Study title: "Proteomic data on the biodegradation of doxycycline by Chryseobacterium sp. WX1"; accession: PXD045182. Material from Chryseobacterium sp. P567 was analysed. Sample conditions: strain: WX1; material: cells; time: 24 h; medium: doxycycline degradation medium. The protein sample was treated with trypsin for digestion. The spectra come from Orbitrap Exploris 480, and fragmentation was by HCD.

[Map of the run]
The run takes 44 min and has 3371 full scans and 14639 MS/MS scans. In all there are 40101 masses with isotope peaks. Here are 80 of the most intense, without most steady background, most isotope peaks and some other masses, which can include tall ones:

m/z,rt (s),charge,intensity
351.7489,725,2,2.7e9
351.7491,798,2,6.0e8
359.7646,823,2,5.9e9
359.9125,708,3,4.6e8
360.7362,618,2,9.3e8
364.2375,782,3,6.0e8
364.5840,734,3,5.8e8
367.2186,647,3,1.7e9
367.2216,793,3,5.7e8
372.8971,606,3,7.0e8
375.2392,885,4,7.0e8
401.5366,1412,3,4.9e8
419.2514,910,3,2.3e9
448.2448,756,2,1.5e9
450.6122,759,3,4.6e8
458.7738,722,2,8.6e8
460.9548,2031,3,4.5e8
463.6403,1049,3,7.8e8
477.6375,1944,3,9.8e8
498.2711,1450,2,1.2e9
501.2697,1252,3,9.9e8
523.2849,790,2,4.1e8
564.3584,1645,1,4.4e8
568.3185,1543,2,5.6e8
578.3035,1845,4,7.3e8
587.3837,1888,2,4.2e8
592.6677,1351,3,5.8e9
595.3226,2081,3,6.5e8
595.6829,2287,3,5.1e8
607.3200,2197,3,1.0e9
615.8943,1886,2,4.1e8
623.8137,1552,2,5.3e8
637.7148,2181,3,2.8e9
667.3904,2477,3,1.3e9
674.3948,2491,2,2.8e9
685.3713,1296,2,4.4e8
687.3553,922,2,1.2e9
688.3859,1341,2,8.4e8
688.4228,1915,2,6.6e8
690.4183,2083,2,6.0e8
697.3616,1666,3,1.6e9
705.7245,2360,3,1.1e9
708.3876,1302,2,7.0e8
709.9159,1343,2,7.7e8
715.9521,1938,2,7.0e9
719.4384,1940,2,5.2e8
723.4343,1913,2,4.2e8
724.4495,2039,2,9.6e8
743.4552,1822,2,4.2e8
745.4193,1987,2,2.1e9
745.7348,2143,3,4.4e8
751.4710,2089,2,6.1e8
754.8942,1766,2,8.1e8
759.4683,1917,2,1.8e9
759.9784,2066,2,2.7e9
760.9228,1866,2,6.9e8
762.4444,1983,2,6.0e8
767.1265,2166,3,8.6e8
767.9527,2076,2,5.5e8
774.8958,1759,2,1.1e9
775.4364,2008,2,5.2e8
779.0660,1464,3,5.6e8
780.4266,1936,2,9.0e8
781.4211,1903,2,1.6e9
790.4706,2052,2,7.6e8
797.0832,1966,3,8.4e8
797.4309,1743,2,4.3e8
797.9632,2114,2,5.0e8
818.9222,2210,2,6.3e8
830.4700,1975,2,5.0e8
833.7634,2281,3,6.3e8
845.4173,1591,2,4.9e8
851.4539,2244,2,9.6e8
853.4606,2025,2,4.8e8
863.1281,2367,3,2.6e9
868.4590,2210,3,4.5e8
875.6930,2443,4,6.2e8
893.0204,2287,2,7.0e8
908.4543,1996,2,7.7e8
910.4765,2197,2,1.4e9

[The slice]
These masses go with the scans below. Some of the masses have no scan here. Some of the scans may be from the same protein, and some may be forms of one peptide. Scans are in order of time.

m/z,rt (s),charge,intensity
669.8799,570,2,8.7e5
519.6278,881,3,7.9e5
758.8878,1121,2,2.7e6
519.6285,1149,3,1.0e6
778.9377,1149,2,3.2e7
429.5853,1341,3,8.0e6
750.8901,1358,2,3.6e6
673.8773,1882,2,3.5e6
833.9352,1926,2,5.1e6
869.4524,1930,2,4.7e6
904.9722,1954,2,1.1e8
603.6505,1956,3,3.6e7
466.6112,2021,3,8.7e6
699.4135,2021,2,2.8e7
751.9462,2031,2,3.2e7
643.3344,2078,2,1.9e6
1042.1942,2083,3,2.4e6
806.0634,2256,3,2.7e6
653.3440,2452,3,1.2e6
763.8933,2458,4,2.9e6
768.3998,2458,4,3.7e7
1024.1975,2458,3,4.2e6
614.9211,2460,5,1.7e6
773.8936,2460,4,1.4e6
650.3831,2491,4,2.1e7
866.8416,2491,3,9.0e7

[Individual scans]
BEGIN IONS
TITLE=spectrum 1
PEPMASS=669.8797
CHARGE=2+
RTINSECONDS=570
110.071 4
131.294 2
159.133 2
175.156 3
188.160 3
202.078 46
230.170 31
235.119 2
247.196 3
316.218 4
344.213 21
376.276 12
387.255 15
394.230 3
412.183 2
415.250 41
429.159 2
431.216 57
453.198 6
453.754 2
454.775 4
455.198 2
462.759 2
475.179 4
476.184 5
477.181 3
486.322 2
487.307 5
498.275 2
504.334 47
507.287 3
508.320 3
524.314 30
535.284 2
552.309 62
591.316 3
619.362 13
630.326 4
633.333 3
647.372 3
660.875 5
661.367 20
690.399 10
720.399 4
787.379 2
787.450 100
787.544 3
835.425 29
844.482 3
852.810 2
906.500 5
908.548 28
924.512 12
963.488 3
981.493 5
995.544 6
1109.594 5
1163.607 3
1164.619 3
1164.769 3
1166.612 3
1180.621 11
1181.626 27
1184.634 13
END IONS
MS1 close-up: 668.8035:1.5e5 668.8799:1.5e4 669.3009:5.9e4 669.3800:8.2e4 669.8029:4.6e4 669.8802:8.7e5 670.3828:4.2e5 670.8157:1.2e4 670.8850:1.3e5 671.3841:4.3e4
Labelled peaks:
ion	m/z
y1 +K[TMT6plex]	376.276
y2 +Q	504.334
y3 +D	619.362
y4 +A	690.399
y5 +P	787.450
y5^2+	394.230
y6 +H	924.512
y6^2+	462.759
y7 +A	995.544
y7^2+	498.275
b1 +[TMT6plex]-N	344.213
b2 +A	415.250
b3 +H	552.309
b5 +PA	720.399
b6 +D	835.425
b7 +Q	963.488
y2-H2O	486.322
y2-NH3	487.307
y6-H2O	906.500
y6-H2O^2+	453.754
b3-NH3	535.284
a1	316.218
a2	387.255
a3	524.314
precursor-H2O^2+	660.875
precursor-NH3^2+	661.367
internal-HP	235.119
internal-PADQ	412.183
H immonium	110.071
cleaved tag	230.170
Possible peptides:
1. [TMT6plex]-NAHPADQK[TMT6plex], near certain
Source protein: a variant or close relative of DUF6759 domain-containing protein (EG352_12920, A0AAD0YWL7, Chryseobacterium indologenes)

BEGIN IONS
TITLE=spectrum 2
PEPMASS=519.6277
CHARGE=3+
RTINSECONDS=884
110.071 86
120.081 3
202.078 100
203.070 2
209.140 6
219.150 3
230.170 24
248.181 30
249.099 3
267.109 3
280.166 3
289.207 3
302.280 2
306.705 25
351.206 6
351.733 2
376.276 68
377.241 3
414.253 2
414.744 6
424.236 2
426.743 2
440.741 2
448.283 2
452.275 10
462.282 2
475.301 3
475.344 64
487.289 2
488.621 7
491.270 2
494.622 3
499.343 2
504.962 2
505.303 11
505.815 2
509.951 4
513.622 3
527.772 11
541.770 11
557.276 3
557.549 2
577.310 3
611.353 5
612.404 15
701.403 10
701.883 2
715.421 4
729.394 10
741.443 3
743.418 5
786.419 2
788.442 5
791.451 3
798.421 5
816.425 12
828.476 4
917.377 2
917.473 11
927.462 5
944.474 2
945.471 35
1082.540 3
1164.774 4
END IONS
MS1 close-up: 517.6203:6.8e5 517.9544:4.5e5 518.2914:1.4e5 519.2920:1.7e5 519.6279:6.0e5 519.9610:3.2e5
Labelled peaks:
ion	m/z
y1 +K[TMT6plex]	376.276
y2 +V	475.344
y3 +H	612.404
y3^2+	306.705
y4 +E	741.443
y5 +S	828.476
y5^2+	414.744
b5	729.394
b6 +S	816.425
b7 +E	945.471
b8 +H	1082.540
b8^2+	541.770
y6-H2O^2+	462.282
b6-H2O	798.421
b7-H2O	927.462
a1	289.207
a3	491.270
a5	701.403
a7	917.473
precursor-H2O^3+	513.622
internal-EH-H2O	249.099
internal-EH	267.109
H immonium	110.071
cleaved tag	230.170
Possible peptides:
1. [TMT6plex]-SDSPISEHVK[TMT6plex], very likely
Source protein: 4-hydroxyphenylpyruvate dioxygenase (hppD, A0A411DQ73, Chryseobacterium indologenes)

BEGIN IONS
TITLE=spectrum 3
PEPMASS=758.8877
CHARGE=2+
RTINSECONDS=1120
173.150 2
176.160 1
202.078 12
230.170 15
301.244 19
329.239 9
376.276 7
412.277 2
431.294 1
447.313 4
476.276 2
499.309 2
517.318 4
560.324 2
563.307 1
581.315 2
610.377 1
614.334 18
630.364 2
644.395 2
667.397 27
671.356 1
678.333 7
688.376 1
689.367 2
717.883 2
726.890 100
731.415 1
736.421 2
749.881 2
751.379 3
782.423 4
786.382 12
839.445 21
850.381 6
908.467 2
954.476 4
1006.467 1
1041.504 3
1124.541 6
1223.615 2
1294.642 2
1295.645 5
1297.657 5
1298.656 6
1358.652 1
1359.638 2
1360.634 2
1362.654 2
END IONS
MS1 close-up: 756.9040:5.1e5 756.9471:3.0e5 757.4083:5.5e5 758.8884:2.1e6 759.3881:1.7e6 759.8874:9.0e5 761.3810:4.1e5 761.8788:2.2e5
Labelled peaks:
ion	m/z
y1 +K[TMT6plex]	376.276
y2 +A	447.313
y3 +Y	610.377
y4 +G	667.397
y5 +N[Deamidated]	782.423
y6 +G	839.445
y7 +N[Deamidated]	954.476
y8 +S	1041.504
b1 +[TMT6plex]-V	329.239
b2 +M[Oxidation]	476.276
b3 +S	563.307
b4 +N[Deamidated]	678.333
b6 +GN[Deamidated]	850.381
y9-CH4SO	1124.541
b2-CH4SO	412.277
b3-CH4SO	499.309
b4-CH4SO	614.334
b5-CH4SO	671.356
b6-CH4SO	786.382
b8-CH4SO	1006.467
a1	301.244
precursor-CH4SO^2+	726.890
precursor-H2O^2+	749.881
cleaved tag	230.170
Possible peptides:
1. [TMT6plex]-VM[Oxidation]SN[Deamidated]GN[Deamidated]GYAK[TMT6plex], near certain
Source protein: 4-hydroxyphenylpyruvate dioxygenase (hppD, A0A411DQ73, Chryseobacterium indologenes)

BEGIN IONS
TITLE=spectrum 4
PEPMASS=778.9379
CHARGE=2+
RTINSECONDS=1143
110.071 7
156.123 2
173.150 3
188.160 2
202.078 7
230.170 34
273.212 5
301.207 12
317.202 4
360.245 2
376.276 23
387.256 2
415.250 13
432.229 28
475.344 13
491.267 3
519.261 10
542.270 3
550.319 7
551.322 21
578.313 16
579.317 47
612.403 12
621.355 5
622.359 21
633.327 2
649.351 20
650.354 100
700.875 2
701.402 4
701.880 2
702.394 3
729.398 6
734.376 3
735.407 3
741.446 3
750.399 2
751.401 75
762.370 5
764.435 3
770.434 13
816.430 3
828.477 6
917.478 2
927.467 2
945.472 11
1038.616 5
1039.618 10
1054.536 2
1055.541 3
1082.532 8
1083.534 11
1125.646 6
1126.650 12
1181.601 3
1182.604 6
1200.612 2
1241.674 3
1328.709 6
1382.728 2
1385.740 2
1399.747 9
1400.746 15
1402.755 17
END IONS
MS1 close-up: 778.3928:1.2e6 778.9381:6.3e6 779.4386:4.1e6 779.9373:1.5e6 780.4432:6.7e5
The same neutral mass as scan 2, in a different charge state, but 4 min later. Shared peaks include that scan's b6, b7, b8, y1, y2, y3, y4 and y5.
Labelled peaks:
ion	m/z
y1 +K[TMT6plex]	376.276
y2 +V	475.344
y3 +H	612.403
y4 +E	741.446
y5 +S	828.477
y7 +PI	1038.616
y8 +S	1125.646
b1 +[TMT6plex]-S	317.202
b2 +D	432.229
b3 +S	519.261
b5 +PI	729.398
b6 +S	816.430
b7 +E	945.472
b8 +H	1082.532
b9 +V	1181.601
b7-H2O	927.467
a3	491.267
a5	701.402
a7	917.478
a8	1054.536
H immonium	110.071
cleaved tag	230.170
a8 isotope	1055.541
b8 isotope	1083.534
Possible peptides:
1. [TMT6plex]-SDSPISEHVK[TMT6plex], near certain
Source protein: 4-hydroxyphenylpyruvate dioxygenase (hppD, A0A411DQ73, Chryseobacterium indologenes)

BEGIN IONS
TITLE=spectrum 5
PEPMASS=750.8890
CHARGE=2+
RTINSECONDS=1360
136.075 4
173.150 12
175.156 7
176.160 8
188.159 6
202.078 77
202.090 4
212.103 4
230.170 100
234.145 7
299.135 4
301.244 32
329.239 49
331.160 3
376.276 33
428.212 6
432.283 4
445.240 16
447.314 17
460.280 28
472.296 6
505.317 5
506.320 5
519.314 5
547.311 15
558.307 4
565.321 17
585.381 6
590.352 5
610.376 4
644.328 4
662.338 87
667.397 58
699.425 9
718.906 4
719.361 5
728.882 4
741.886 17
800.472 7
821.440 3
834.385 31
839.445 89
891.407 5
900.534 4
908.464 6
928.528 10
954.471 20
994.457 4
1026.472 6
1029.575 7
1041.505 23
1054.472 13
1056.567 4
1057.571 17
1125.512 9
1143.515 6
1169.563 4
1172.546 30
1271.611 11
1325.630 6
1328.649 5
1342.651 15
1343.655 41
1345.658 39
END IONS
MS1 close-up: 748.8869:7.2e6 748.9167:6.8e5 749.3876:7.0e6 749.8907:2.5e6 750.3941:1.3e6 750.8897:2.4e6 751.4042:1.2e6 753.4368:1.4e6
Against scan 3, this peptide measures about 16.00 Da lighter. Recurring here: scan 3's b1, y1, y2, y3, y4, y6, y7 and y8. Shifted by that mass: scan 3's b2 to 460.280, b3 to 547.311, b4 to 662.338, b6 to 834.385.
Labelled peaks:
ion	m/z
y1 +K[TMT6plex]	376.276
y2 +A	447.314
y3 +Y	610.376
y4 +G	667.397
y6 +GN[Deamidated]	839.445
y7 +N[Deamidated]	954.471
y8 +S	1041.505
y9 +M	1172.546
b1 +[TMT6plex]-V	329.239
b2 +M	460.280
b3 +S	547.311
b4 +N[Deamidated]	662.338
b5 +G	719.361
b6 +N[Deamidated]	834.385
b7 +G	891.407
b8 +Y	1054.472
b9 +A	1125.512
b4-H2O	644.328
a1	301.244
a2	432.283
a3	519.314
a8	1026.472
precursor-H2O^2+	741.886
Y immonium	136.075
cleaved tag	230.170
Possible peptides:
1. [TMT6plex]-VMSN[Deamidated]GN[Deamidated]GYAK[TMT6plex], near certain
Source protein: 4-hydroxyphenylpyruvate dioxygenase (hppD, A0A411DQ73, Chryseobacterium indologenes)

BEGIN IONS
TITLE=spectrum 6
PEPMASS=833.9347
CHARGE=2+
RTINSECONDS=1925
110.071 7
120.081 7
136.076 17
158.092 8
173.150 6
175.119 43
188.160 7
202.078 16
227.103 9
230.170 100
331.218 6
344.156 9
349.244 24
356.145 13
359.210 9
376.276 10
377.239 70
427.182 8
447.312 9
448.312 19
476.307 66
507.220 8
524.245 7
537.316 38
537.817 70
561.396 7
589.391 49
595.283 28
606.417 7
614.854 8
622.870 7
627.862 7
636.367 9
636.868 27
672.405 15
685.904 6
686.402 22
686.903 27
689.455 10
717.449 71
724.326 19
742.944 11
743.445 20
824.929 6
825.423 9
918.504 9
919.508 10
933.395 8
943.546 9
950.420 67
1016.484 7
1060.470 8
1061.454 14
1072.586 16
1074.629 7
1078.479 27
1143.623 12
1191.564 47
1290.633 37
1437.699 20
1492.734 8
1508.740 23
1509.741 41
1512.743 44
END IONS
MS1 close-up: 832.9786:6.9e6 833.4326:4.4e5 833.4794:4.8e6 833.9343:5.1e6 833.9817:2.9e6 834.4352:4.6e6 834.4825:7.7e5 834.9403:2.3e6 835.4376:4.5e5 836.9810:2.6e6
Labelled peaks:
ion	m/z
y1 +R	175.119
y4 +YGE	524.245
y5 +A	595.283
y6 +E	724.326
y8 +PE	950.420
y9 +Q	1078.479
y10 +I	1191.564
y11 +V	1290.633
b1 +[TMT6plex]-F	377.239
b2 +V	476.307
b3 +I	589.391
b4 +Q	717.449
b6 +PE	943.546
b7 +E	1072.586
b8 +A	1143.623
y1-NH3	158.092
y3-NH3	344.156
y4-NH3	507.220
y8-NH3	933.395
y9-H2O	1060.470
y9-NH3	1061.454
a1	349.244
a2	448.312
a3	561.396
a4	689.455
precursor-H2O^2+	824.929
precursor-NH3^2+	825.423
internal-PE	227.103
internal-PEE	356.145
internal-PEEA	427.182
F immonium	120.081
Y immonium	136.076
cleaved tag	230.170
Possible peptides:
1. [TMT6plex]-FVIQPEEAYGER, near certain
Source protein: Peptidyl-prolyl cis-trans isomerase (EG352_18765, A0A1Z3W9G1, Chryseobacterium indologenes)

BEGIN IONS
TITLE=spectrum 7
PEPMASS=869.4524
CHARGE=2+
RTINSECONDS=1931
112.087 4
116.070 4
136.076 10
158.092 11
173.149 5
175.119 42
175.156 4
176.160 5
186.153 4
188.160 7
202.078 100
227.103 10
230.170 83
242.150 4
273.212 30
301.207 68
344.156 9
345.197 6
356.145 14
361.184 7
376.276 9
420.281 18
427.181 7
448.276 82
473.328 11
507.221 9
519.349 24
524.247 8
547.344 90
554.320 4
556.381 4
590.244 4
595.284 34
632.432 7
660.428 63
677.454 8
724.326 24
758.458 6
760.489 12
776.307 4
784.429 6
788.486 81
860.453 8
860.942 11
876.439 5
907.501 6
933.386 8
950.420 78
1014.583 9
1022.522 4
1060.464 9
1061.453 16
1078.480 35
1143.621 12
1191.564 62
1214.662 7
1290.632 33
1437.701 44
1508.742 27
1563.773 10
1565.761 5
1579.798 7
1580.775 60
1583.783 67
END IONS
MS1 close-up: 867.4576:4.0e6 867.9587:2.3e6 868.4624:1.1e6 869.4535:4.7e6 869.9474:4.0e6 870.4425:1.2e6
Against scan 6, the neutral mass is about 71.04 Da heavier. Shared peaks include that scan's y1, y4, y5, y6, y8, y9, y10 and y11. Moved by the same mass: scan 6's b1 to 448.276 (b2 here), b2 to 547.344 (b3 here), b3 to 660.428 (b4 here), b4 to 788.486 (b5 here), b6 to 1014.583 (b7 here).
Labelled peaks:
ion	m/z
y1 +R	175.119
y3 +GE	361.184
y4 +Y	524.247
y5 +A	595.284
y6 +E	724.326
y8 +PE	950.420
y9 +Q	1078.480
y10 +I	1191.564
y11 +V	1290.632
y12 +F	1437.701
b1 +[TMT6plex]-A	301.207
b2 +F	448.276
b3 +V	547.344
b4 +I	660.428
b5 +Q	788.486
b7 +PE	1014.583
b8 +E	1143.621
b9 +A	1214.662
y1-NH3	158.092
y3-NH3	344.156
y4-NH3	507.221
y8-NH3	933.386
y9-H2O	1060.464
y9-NH3	1061.453
a1	273.212
a2	420.281
a3	519.349
a4	632.432
a5	760.489
precursor-H2O^2+	860.453
precursor-NH3^2+	860.942
internal-PE	227.103
internal-IQ	242.150
internal-PEE	356.145
internal-PEEA	427.181
internal-PEEAY	590.244
R-NH3 immonium	112.087
Y immonium	136.076
cleaved tag	230.170
Possible peptides:
1. [TMT6plex]-AFVIQPEEAYGER, near certain
Source protein: Peptidyl-prolyl cis-trans isomerase (EG352_18765, A0A1Z3W9G1, Chryseobacterium indologenes)

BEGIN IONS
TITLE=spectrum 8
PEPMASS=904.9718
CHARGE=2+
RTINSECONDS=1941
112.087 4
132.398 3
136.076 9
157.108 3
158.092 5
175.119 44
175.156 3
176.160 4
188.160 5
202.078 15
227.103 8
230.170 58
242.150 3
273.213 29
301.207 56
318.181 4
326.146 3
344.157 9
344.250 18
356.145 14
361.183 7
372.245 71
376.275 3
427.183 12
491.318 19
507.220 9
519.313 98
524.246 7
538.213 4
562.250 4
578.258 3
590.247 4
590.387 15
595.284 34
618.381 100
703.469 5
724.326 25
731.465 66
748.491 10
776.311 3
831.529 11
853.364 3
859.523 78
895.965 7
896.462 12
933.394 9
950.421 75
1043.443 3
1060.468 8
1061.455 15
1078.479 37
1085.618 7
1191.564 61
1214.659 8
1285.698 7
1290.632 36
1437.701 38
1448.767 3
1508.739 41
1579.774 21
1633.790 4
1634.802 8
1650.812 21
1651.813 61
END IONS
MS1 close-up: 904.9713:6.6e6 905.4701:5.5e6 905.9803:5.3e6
Against scan 7, the neutral mass is about 71.04 Da heavier. The peaks in common include scan 7's y4, y5, y6, y8, y9, y10, y11 and y12. Shifted by that mass: that scan's b2 to 519.313 (b3 here), b3 to 618.381 (b4 here), b4 to 731.465 (b5 here), b5 to 859.523 (b6 here), b7 to 1085.618 (b8 here).
Labelled peaks:
ion	m/z
y1 +R	175.119
y3 +GE	361.183
y4 +Y	524.246
y5 +A	595.284
y6 +E	724.326
y7 +E	853.364
y8 +P	950.421
y9 +Q	1078.479
y10 +I	1191.564
y11 +V	1290.632
y12 +F	1437.701
y13 +A	1508.739
b1 +[TMT6plex]-A	301.207
b2 +A	372.245
b3 +F	519.313
b4 +V	618.381
b5 +I	731.465
b6 +Q	859.523
b8 +PE	1085.618
b9 +E	1214.659
b10 +A	1285.698
b11 +Y	1448.767
y1-H2O	157.108
y1-NH3	158.092
y3-NH3	344.157
y4-NH3	507.220
y5-NH3	578.258
y8-NH3	933.394
y9-H2O	1060.468
y9-NH3	1061.455
a1	273.213
a2	344.250
a3	491.318
a4	590.387
a5	703.469
a6	831.529
precursor-H2O^2+	895.965
precursor-NH3^2+	896.462
internal-PE	227.103
internal-IQ	242.150
internal-AFV	318.181
internal-PEE	356.145
internal-PEEA	427.183
internal-PEEAY	590.247
R-NH3 immonium	112.087
Y immonium	136.076
cleaved tag	230.170
Possible peptides:
1. [TMT6plex]-AAFVIQPEEAYGER, near certain
Source protein: Peptidyl-prolyl cis-trans isomerase (EG352_18765, A0A1Z3W9G1, Chryseobacterium indologenes)

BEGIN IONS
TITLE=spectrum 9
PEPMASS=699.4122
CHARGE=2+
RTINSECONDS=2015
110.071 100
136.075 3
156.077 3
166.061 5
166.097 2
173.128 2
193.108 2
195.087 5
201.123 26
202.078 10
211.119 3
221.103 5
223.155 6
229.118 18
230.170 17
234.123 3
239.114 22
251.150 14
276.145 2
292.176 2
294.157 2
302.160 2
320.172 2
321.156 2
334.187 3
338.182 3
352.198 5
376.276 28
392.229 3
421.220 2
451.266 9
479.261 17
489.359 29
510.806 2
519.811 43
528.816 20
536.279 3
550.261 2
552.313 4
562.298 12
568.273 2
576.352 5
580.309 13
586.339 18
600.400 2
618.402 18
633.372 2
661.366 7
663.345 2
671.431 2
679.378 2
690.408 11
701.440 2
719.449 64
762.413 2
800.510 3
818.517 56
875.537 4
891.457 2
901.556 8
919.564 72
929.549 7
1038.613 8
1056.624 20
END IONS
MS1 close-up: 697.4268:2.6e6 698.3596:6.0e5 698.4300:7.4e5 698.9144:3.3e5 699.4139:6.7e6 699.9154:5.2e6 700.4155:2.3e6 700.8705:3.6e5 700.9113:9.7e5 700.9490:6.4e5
Labelled peaks:
ion	m/z
y1 +K[TMT6plex]	376.276
y2 +L	489.359
y3 +E	618.402
y4 +T	719.449
y5 +V	818.517
y6 +T	919.564
y7 +H	1056.624
y7^2+	528.816
b2 +DI	229.118
b4 +IH	479.261
b5 +T	580.309
b6 +V	679.378
y4-H2O	701.440
y5-H2O	800.510
y6-H2O	901.556
y7-H2O	1038.613
y7-H2O^2+	519.811
y8-H2O^2+	576.352
b5-H2O	562.298
b6-H2O	661.366
b7-H2O	762.413
b8-H2O	891.457
a2	201.123
a4	451.266
a5	552.313
precursor-H2O^2+	690.408
internal-HT-CO	211.119
internal-HT-H2O	221.103
internal-IH-CO	223.155
internal-HT	239.114
internal-IH	251.150
internal-HTV-H2O	320.172
internal-IHT-H2O	334.187
internal-HTV	338.182
internal-IHT	352.198
H immonium	110.071
cleaved tag	230.170
Possible peptides:
1. DIIHTVTELK[TMT6plex], near certain
Source protein: 4-hydroxyphenylpyruvate dioxygenase (hppD, A0A411DQ73, Chryseobacterium indologenes)

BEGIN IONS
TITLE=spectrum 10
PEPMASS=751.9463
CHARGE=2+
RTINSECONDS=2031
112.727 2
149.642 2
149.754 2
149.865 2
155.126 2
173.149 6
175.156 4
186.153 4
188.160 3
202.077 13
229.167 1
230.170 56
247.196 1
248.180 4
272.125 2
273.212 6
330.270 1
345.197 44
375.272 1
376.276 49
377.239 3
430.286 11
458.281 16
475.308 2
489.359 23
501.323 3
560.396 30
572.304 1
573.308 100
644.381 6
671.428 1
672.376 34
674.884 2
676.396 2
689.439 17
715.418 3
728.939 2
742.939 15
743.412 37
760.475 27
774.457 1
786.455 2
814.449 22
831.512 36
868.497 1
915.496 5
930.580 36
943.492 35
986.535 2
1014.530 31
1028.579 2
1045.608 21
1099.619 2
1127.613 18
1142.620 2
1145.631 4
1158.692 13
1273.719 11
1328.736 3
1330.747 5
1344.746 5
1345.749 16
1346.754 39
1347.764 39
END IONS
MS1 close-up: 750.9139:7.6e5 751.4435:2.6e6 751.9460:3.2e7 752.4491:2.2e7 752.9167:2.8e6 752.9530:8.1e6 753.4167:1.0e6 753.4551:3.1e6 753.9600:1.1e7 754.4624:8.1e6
Labelled peaks:
ion	m/z
y1 +K[TMT6plex]	376.276
y2 +L	489.359
y3 +A	560.396
y4 +E	689.439
y5 +A	760.475
y6 +A	831.512
y7 +V	930.580
y8 +D	1045.608
y9 +I	1158.692
b1 +[TMT6plex]-D	345.197
b2 +I	458.281
b3 +D	573.308
b4 +V	672.376
b5 +A	743.412
b6 +A	814.449
b7 +E	943.492
b8 +A	1014.530
b9 +L	1127.613
y4-H2O	671.428
y8-NH3	1028.579
a2	430.286
a4	644.381
a5	715.418
a6	786.455
a7	915.496
a8	986.535
a9	1099.619
precursor-H2O^2+	742.939
internal-AAE	272.125
cleaved tag	230.170
Possible peptides:
1. [TMT6plex]-DIDVAAEALK[TMT6plex], near certain
Source protein: 2-isopropylmalate synthase (EU348_10975, A0A411DMU7, Chryseobacterium indologenes)

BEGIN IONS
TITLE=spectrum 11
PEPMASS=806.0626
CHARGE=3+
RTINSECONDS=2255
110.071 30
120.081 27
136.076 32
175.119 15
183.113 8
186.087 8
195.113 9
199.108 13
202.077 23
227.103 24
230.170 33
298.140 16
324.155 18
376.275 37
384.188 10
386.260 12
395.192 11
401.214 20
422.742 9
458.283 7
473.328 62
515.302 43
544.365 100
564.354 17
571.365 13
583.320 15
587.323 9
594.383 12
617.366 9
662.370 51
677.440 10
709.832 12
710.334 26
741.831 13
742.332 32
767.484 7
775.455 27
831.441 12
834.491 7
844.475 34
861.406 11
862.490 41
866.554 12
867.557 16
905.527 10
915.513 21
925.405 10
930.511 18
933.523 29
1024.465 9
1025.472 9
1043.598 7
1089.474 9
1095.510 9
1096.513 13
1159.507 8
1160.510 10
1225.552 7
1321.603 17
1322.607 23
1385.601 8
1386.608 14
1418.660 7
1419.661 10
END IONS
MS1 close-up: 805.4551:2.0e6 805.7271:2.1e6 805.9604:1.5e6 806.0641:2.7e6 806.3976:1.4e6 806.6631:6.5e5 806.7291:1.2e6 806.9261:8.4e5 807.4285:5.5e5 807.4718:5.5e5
Labelled peaks:
ion	m/z
y1 +R	175.119
y3 +PE	401.214
y7	925.405
y9 +AY	1159.507
y11 +PE	1385.601
y12^2+ +P	741.831
y18^3+	710.334
b2 +[TMT6plex]-GV	386.260
b3 +E	515.302
b4 +F	662.370
b5 +L	775.455
b6 +S	862.490
b7 +A	933.523
y3-NH3	384.188
y5-CH4SO	583.320
y7-CH4SO	861.406
y9-CH4SO	1095.510
y11-CH4SO	1321.603
y12-CH4SO	1418.660
y12-CH4SO^2+	709.832
b6-H2O	844.475
b7-H2O	915.513
a6	834.491
a7	905.527
internal-PEA	298.140
internal-PPE	324.155
internal-APPE	395.192
F immonium	120.081
Y immonium	136.076
cleaved tag	230.170
y12^2+ isotope	742.332
y9-CH4SO isotope	1096.513
y9 isotope	1160.510
y11-CH4SO isotope	1322.607
y11 isotope	1386.608
y12-CH4SO isotope	1419.661
Possible peptides:
1. [TMT6plex]-GVEFLSAPPEAYYDM[Oxidation]VPER with an M+1 precursor, near certain
Source protein: 4-hydroxyphenylpyruvate dioxygenase (hppD, A0A411DQ73, Chryseobacterium indologenes)

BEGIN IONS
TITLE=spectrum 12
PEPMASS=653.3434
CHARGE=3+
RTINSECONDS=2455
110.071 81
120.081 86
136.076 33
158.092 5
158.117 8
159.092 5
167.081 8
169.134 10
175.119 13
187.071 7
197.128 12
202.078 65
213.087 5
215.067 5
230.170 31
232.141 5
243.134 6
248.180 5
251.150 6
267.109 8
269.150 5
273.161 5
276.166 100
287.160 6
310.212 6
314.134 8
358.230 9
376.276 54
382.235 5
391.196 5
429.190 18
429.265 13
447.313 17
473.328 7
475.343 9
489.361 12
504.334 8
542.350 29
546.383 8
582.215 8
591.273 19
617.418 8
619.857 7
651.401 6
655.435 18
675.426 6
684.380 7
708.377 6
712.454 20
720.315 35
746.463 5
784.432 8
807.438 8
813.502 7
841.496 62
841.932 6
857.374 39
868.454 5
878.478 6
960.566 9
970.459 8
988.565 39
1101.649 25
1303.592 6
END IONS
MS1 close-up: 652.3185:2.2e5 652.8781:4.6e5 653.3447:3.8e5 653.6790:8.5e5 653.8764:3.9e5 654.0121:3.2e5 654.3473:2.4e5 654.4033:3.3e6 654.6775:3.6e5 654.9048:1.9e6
Labelled peaks:
ion	m/z
y1 +R	175.119
y2 +T	276.166
y3 +N[Deamidated]	391.196
y5 +AE	591.273
y6 +E	720.315
y7 +H	857.374
y7^2+	429.190
y8 +L	970.459
y11 +GEF	1303.592
b1 +[TMT6plex]-Q	358.230
b2 +A	429.265
b3 +L	542.350
b4 +L	655.435
b5 +G	712.454
b6 +E	841.496
b7 +F	988.565
b8 +L	1101.649
b9^2+ +H	619.857
b10^2+ +E	684.380
b13^2+ +AEN[Deamidated]	841.932
y1-NH3	158.092
a6	813.502
a7	960.566
internal-GE	187.071
internal-LH	251.150
internal-HE	267.109
H immonium	110.071
F immonium	120.081
cleaved tag	230.170
Possible peptides:
1. [TMT6plex]-QALLGEFLHEAEN[Deamidated]TR, near certain
Source protein: Damage-inducible protein DinB (EU348_10915, A0A411DMR8, Chryseobacterium indologenes)

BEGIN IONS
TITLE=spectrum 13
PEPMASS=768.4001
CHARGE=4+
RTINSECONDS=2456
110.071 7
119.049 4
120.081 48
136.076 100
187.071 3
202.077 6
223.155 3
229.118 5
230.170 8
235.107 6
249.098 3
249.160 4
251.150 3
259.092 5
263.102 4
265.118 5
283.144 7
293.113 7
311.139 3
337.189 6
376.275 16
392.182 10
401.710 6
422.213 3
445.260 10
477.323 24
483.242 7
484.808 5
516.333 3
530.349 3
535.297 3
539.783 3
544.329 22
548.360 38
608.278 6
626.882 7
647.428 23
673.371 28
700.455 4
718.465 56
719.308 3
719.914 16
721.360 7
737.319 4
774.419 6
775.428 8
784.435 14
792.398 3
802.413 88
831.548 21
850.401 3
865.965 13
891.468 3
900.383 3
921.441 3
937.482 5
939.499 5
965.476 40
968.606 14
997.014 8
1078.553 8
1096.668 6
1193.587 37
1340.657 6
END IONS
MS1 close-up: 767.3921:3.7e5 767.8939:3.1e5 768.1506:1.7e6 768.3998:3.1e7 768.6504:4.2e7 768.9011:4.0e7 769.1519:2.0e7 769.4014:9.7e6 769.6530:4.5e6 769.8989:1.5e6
Labelled peaks:
ion	m/z
y1 +K[TMT6plex]	376.275
y2 +T	477.323
y3 +A	548.360
y4 +V	647.428
y5 +A	718.465
y6 +I	831.548
y7 +H	968.606
y7^2+	484.808
y8 +Q	1096.668
y10^2+ +GV	626.882
y12^2+ +GE	719.914
y13^2+ +E	784.435
y14^2+ +Y	865.965
y15^2+ +F	939.499
y16^2+ +D	997.014
b2 +[TMT6plex]-SQ	445.260
b3 +V	544.329
b4 +E	673.371
b5 +E	802.413
b6 +Y	965.476
b7 +L	1078.553
b8 +D	1193.587
b9 +F	1340.657
y3-H2O	530.349
y5-H2O	700.455
y13-H2O^2+	775.428
a3	516.333
a5	774.419
a6	937.482
internal-EG	187.071
internal-HI-CO	223.155
internal-VE	229.118
internal-DF-CO	235.107
internal-HI	251.150
internal-EE	259.092
internal-DF	263.102
internal-EY-CO	265.118
internal-FY-CO	283.144
internal-EY	293.113
internal-FY	311.139
internal-YLD	392.182
internal-GVQH	422.213
H immonium	110.071
F immonium	120.081
Y immonium	136.076
cleaved tag	230.170
Possible peptides:
1. [TMT6plex]-SQVEEYLDFYEGEGVQHIAVATK[TMT6plex], near certain
Source protein: 4-hydroxyphenylpyruvate dioxygenase (hppD, A0A411DQ73, Chryseobacterium indologenes)

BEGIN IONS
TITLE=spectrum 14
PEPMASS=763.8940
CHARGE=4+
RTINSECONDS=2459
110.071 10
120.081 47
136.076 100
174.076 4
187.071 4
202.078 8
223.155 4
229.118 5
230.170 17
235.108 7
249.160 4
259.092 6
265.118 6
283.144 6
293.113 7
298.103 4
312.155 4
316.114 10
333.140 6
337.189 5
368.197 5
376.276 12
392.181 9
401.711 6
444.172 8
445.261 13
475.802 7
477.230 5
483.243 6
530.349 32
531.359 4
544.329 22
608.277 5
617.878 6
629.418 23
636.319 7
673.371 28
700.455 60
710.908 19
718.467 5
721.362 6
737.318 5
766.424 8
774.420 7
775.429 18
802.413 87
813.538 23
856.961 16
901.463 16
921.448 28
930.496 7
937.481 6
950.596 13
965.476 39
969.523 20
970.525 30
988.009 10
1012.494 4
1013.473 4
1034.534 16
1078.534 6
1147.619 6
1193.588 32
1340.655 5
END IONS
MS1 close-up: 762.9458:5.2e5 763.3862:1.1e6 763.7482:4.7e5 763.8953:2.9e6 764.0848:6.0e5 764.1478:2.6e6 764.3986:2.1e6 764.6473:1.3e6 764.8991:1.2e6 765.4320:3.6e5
Relative to scan 13, the neutral mass is about 18.02 Da lighter. The peaks in common include scan 13's b2, b3, b4, b5, b6, b8, b9 and y1. Moved by the same mass, divided by the ion's charge: that scan's y4 to 629.418, y5 to 700.455, y6 to 813.538, y7 to 950.596, y7^2+ to 475.802.
Labelled peaks:
ion	m/z
y1 +K[TMT6plex]	376.276
y3 +AT[Dehydrated]	530.349
y4 +V	629.418
y5 +A	700.455
y6 +I	813.538
y7 +H	950.596
y7^2+	475.802
y10^2+ +GVQ	617.878
y12^2+ +GE	710.908
y13^2+ +E	775.429
y14^2+ +Y	856.961
y15^2+ +F	930.496
y16^2+ +D	988.009
b2 +[TMT6plex]-SQ	445.261
b3 +V	544.329
b4 +E	673.371
b5 +E	802.413
b6 +Y	965.476
b8 +LD	1193.588
b9 +F	1340.655
y13-H2O^2+	766.424
a5	774.420
a6	937.481
internal-EG	187.071
internal-VE	229.118
internal-EE	259.092
internal-EY-CO	265.118
internal-EY	293.113
internal-EGE-H2O	298.103
internal-EGE	316.114
internal-YLD	392.181
H immonium	110.071
F immonium	120.081
Y immonium	136.076
cleaved tag	230.170
Possible peptides:
1. [TMT6plex]-SQVEEYLDFYEGEGVQHIAVAT[Dehydrated]K[TMT6plex], very likely
Source protein: 4-hydroxyphenylpyruvate dioxygenase (hppD, A0A411DQ73, Chryseobacterium indologenes)

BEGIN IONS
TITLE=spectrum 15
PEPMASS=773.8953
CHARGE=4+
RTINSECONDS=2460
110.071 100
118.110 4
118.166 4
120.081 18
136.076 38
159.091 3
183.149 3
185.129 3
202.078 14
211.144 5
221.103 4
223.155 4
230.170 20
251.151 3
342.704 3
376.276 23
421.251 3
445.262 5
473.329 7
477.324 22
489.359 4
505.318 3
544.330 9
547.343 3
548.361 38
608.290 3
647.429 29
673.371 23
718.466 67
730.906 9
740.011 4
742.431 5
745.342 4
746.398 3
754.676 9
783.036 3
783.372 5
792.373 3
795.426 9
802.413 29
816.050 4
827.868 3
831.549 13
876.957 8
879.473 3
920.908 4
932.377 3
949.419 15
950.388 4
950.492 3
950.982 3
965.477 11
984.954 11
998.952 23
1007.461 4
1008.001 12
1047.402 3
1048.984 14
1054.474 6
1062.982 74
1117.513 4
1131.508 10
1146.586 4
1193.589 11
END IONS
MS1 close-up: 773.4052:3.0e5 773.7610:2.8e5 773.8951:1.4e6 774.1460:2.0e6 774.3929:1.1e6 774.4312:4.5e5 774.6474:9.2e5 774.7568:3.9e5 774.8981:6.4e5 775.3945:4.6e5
Against scan 13, this peptide measures about 21.98 Da heavier. The peaks in common include scan 13's b6, b8, y1, y2, y3, y4, y5 and y6. Moved by the same mass, divided by the ion's charge: that scan's y13^2+ to 795.426, y14^2+ to 876.957, y15^2+ to 950.492, y16^2+ to 1008.001.
Labelled peaks:
ion	m/z
y1 +K[TMT6plex]	376.276
y2 +T	477.324
y3 +A	548.361
y4 +V	647.429
y5 +A	718.466
y6 +I	831.549
y13^2+	795.426
y14^2+ +Y	876.957
y15^2+ +F	950.492
y16^2+ +D	1008.001
b2 +[TMT6plex]-SQ	445.262
b3 +V	544.330
b4 +E	673.371
b5 +E	802.413
b6 +Y	965.477
b8 +LD	1193.589
b17^2+	1131.508
internal-IA	185.129
internal-HI-CO	223.155
internal-HI	251.151
H immonium	110.071
F immonium	120.081
Y immonium	136.076
cleaved tag	230.170
Possible peptides:
1. [TMT6plex]-SQVEEYLDFYEGEGVQHIAVATK[TMT6plex] and a sodium ion in place of a proton (+21.982 Da), position not fixed by the fragments, very likely
Source protein: 4-hydroxyphenylpyruvate dioxygenase (hppD, A0A411DQ73, Chryseobacterium indologenes)

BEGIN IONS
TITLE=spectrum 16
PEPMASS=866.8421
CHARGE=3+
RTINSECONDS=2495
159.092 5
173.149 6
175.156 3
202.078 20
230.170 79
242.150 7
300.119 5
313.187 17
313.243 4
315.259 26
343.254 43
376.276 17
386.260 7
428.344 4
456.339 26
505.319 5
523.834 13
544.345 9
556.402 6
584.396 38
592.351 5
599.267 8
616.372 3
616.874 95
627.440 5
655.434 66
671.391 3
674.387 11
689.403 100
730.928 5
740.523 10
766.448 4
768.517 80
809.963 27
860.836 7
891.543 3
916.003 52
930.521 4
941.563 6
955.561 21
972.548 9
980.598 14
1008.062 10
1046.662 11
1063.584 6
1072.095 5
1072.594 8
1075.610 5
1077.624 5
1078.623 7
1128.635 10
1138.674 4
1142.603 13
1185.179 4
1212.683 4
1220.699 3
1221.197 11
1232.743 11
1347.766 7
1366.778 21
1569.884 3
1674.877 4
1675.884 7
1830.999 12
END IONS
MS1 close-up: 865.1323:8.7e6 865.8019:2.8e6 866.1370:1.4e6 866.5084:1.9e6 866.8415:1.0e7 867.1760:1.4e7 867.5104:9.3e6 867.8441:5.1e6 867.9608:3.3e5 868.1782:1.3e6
Labelled peaks:
ion	m/z
y1 +K[TMT6plex]	376.276
y2 +E	505.319
y3 +S	592.351
y4 +P	689.403
y5 +K[TMT6plex]	1046.662
y5^2+	523.834
y6 +W	1232.743
y6^2+	616.874
y7 +D	1347.766
y7^2+	674.387
y8^2+ +L	730.928
y9^2+ +A	766.448
y10^2+ +S	809.963
y12 +PD	1830.999
y12^2+	916.003
y13^2+ +I	972.548
y14^2+ +A	1008.062
y15^2+ +Q	1072.095
y16^2+ +L	1128.635
b1 +[TMT6plex]-I	343.254
b2 +L	456.339
b3 +Q	584.396
b4 +A	655.434
b5 +I	768.517
b7 +PD	980.598
b9 +SA	1138.674
b11 +LD	1366.778
b13^2+ +WK[TMT6plex]	955.561
y4-H2O	671.391
y15-NH3^2+	1063.584
a1	315.259
a2	428.344
a3	556.402
a4	627.440
a5	740.523
precursor-H2O^3+	860.836
internal-LQ	242.150
internal-PDS	300.119
internal-LQA	313.187
internal-WK[TMT6plex]	544.345
internal-PDSALD	599.267
W immonium	159.092
cleaved tag	230.170
y15^2+ isotope	1072.594
Possible peptides:
1. [TMT6plex]-ILQAIPDSALDWK[TMT6plex]PSEK[TMT6plex], near certain
Source protein: Damage-inducible protein DinB (EU348_10915, A0A411DMR8, Chryseobacterium indologenes)

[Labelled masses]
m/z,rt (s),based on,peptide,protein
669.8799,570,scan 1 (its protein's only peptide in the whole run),[TMT6plex]-NAHPADQK[TMT6plex],a variant or close relative of DUF6759 domain-containing protein (A0AAD0YWL7) (rests on one peptide)
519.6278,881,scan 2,[TMT6plex]-SDSPISEHVK[TMT6plex],hppD
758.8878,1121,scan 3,[TMT6plex]-VM[Oxidation]SN[Deamidated]GN[Deamidated]GYAK[TMT6plex],hppD
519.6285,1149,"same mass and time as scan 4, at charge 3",[TMT6plex]-SDSPISEHVK[TMT6plex],hppD
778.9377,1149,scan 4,[TMT6plex]-SDSPISEHVK[TMT6plex],hppD
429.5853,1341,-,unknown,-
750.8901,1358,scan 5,[TMT6plex]-VMSN[Deamidated]GN[Deamidated]GYAK[TMT6plex],hppD
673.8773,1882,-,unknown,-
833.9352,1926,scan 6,[TMT6plex]-FVIQPEEAYGER,Peptidyl-prolyl cis-trans isomerase (A0A1Z3W9G1)
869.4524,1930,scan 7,[TMT6plex]-AFVIQPEEAYGER,Peptidyl-prolyl cis-trans isomerase (A0A1Z3W9G1)
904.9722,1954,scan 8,[TMT6plex]-AAFVIQPEEAYGER,Peptidyl-prolyl cis-trans isomerase (A0A1Z3W9G1)
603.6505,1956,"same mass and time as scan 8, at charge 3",[TMT6plex]-AAFVIQPEEAYGER,Peptidyl-prolyl cis-trans isomerase (A0A1Z3W9G1)
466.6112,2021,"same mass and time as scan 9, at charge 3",DIIHTVTELK[TMT6plex],hppD
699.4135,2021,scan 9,DIIHTVTELK[TMT6plex],hppD
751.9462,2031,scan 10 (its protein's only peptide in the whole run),[TMT6plex]-DIDVAAEALK[TMT6plex],2-isopropylmalate synthase (A0A411DMU7) (rests on one peptide)
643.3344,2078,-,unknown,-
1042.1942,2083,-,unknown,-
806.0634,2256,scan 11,[TMT6plex]-GVEFLSAPPEAYYDM[Oxidation]VPER with an M+1 precursor,hppD
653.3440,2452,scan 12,[TMT6plex]-QALLGEFLHEAEN[Deamidated]TR,Damage-inducible protein DinB (A0A411DMR8)
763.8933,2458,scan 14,[TMT6plex]-SQVEEYLDFYEGEGVQHIAVAT[Dehydrated]K[TMT6plex],hppD
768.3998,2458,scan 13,[TMT6plex]-SQVEEYLDFYEGEGVQHIAVATK[TMT6plex],hppD
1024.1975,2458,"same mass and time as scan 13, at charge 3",[TMT6plex]-SQVEEYLDFYEGEGVQHIAVATK[TMT6plex],hppD
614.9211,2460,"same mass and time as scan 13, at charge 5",[TMT6plex]-SQVEEYLDFYEGEGVQHIAVATK[TMT6plex],hppD
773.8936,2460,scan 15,"[TMT6plex]-SQVEEYLDFYEGEGVQHIAVATK[TMT6plex] plus a sodium ion in place of a proton (+21.982 Da), site not determined",hppD
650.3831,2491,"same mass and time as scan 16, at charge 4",[TMT6plex]-ILQAIPDSALDWK[TMT6plex]PSEK[TMT6plex],Damage-inducible protein DinB (A0A411DMR8)
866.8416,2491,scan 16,[TMT6plex]-ILQAIPDSALDWK[TMT6plex]PSEK[TMT6plex],Damage-inducible protein DinB (A0A411DMR8)

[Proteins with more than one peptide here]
- Scans 2, 3, 4, 5, 9, 11, 13, 14 and 15: 5 peptides of 4-hydroxyphenylpyruvate dioxygenase (hppD, A0A411DQ73, Chryseobacterium indologenes). These scans cover residues 80-89, 226-235, 248-280 and 283-301 of its 376 residues.
- Scans 6, 7 and 8: 3 peptides of Peptidyl-prolyl cis-trans isomerase (EG352_18765, A0A1Z3W9G1, Chryseobacterium indologenes). These scans cover residues 62-75 of its 166 residues.
- Scans 12 and 16: 2 peptides of Damage-inducible protein DinB (EU348_10915, A0A411DMR8, Chryseobacterium indologenes). These scans cover residues 4-18 and 20-36 of its 165 residues.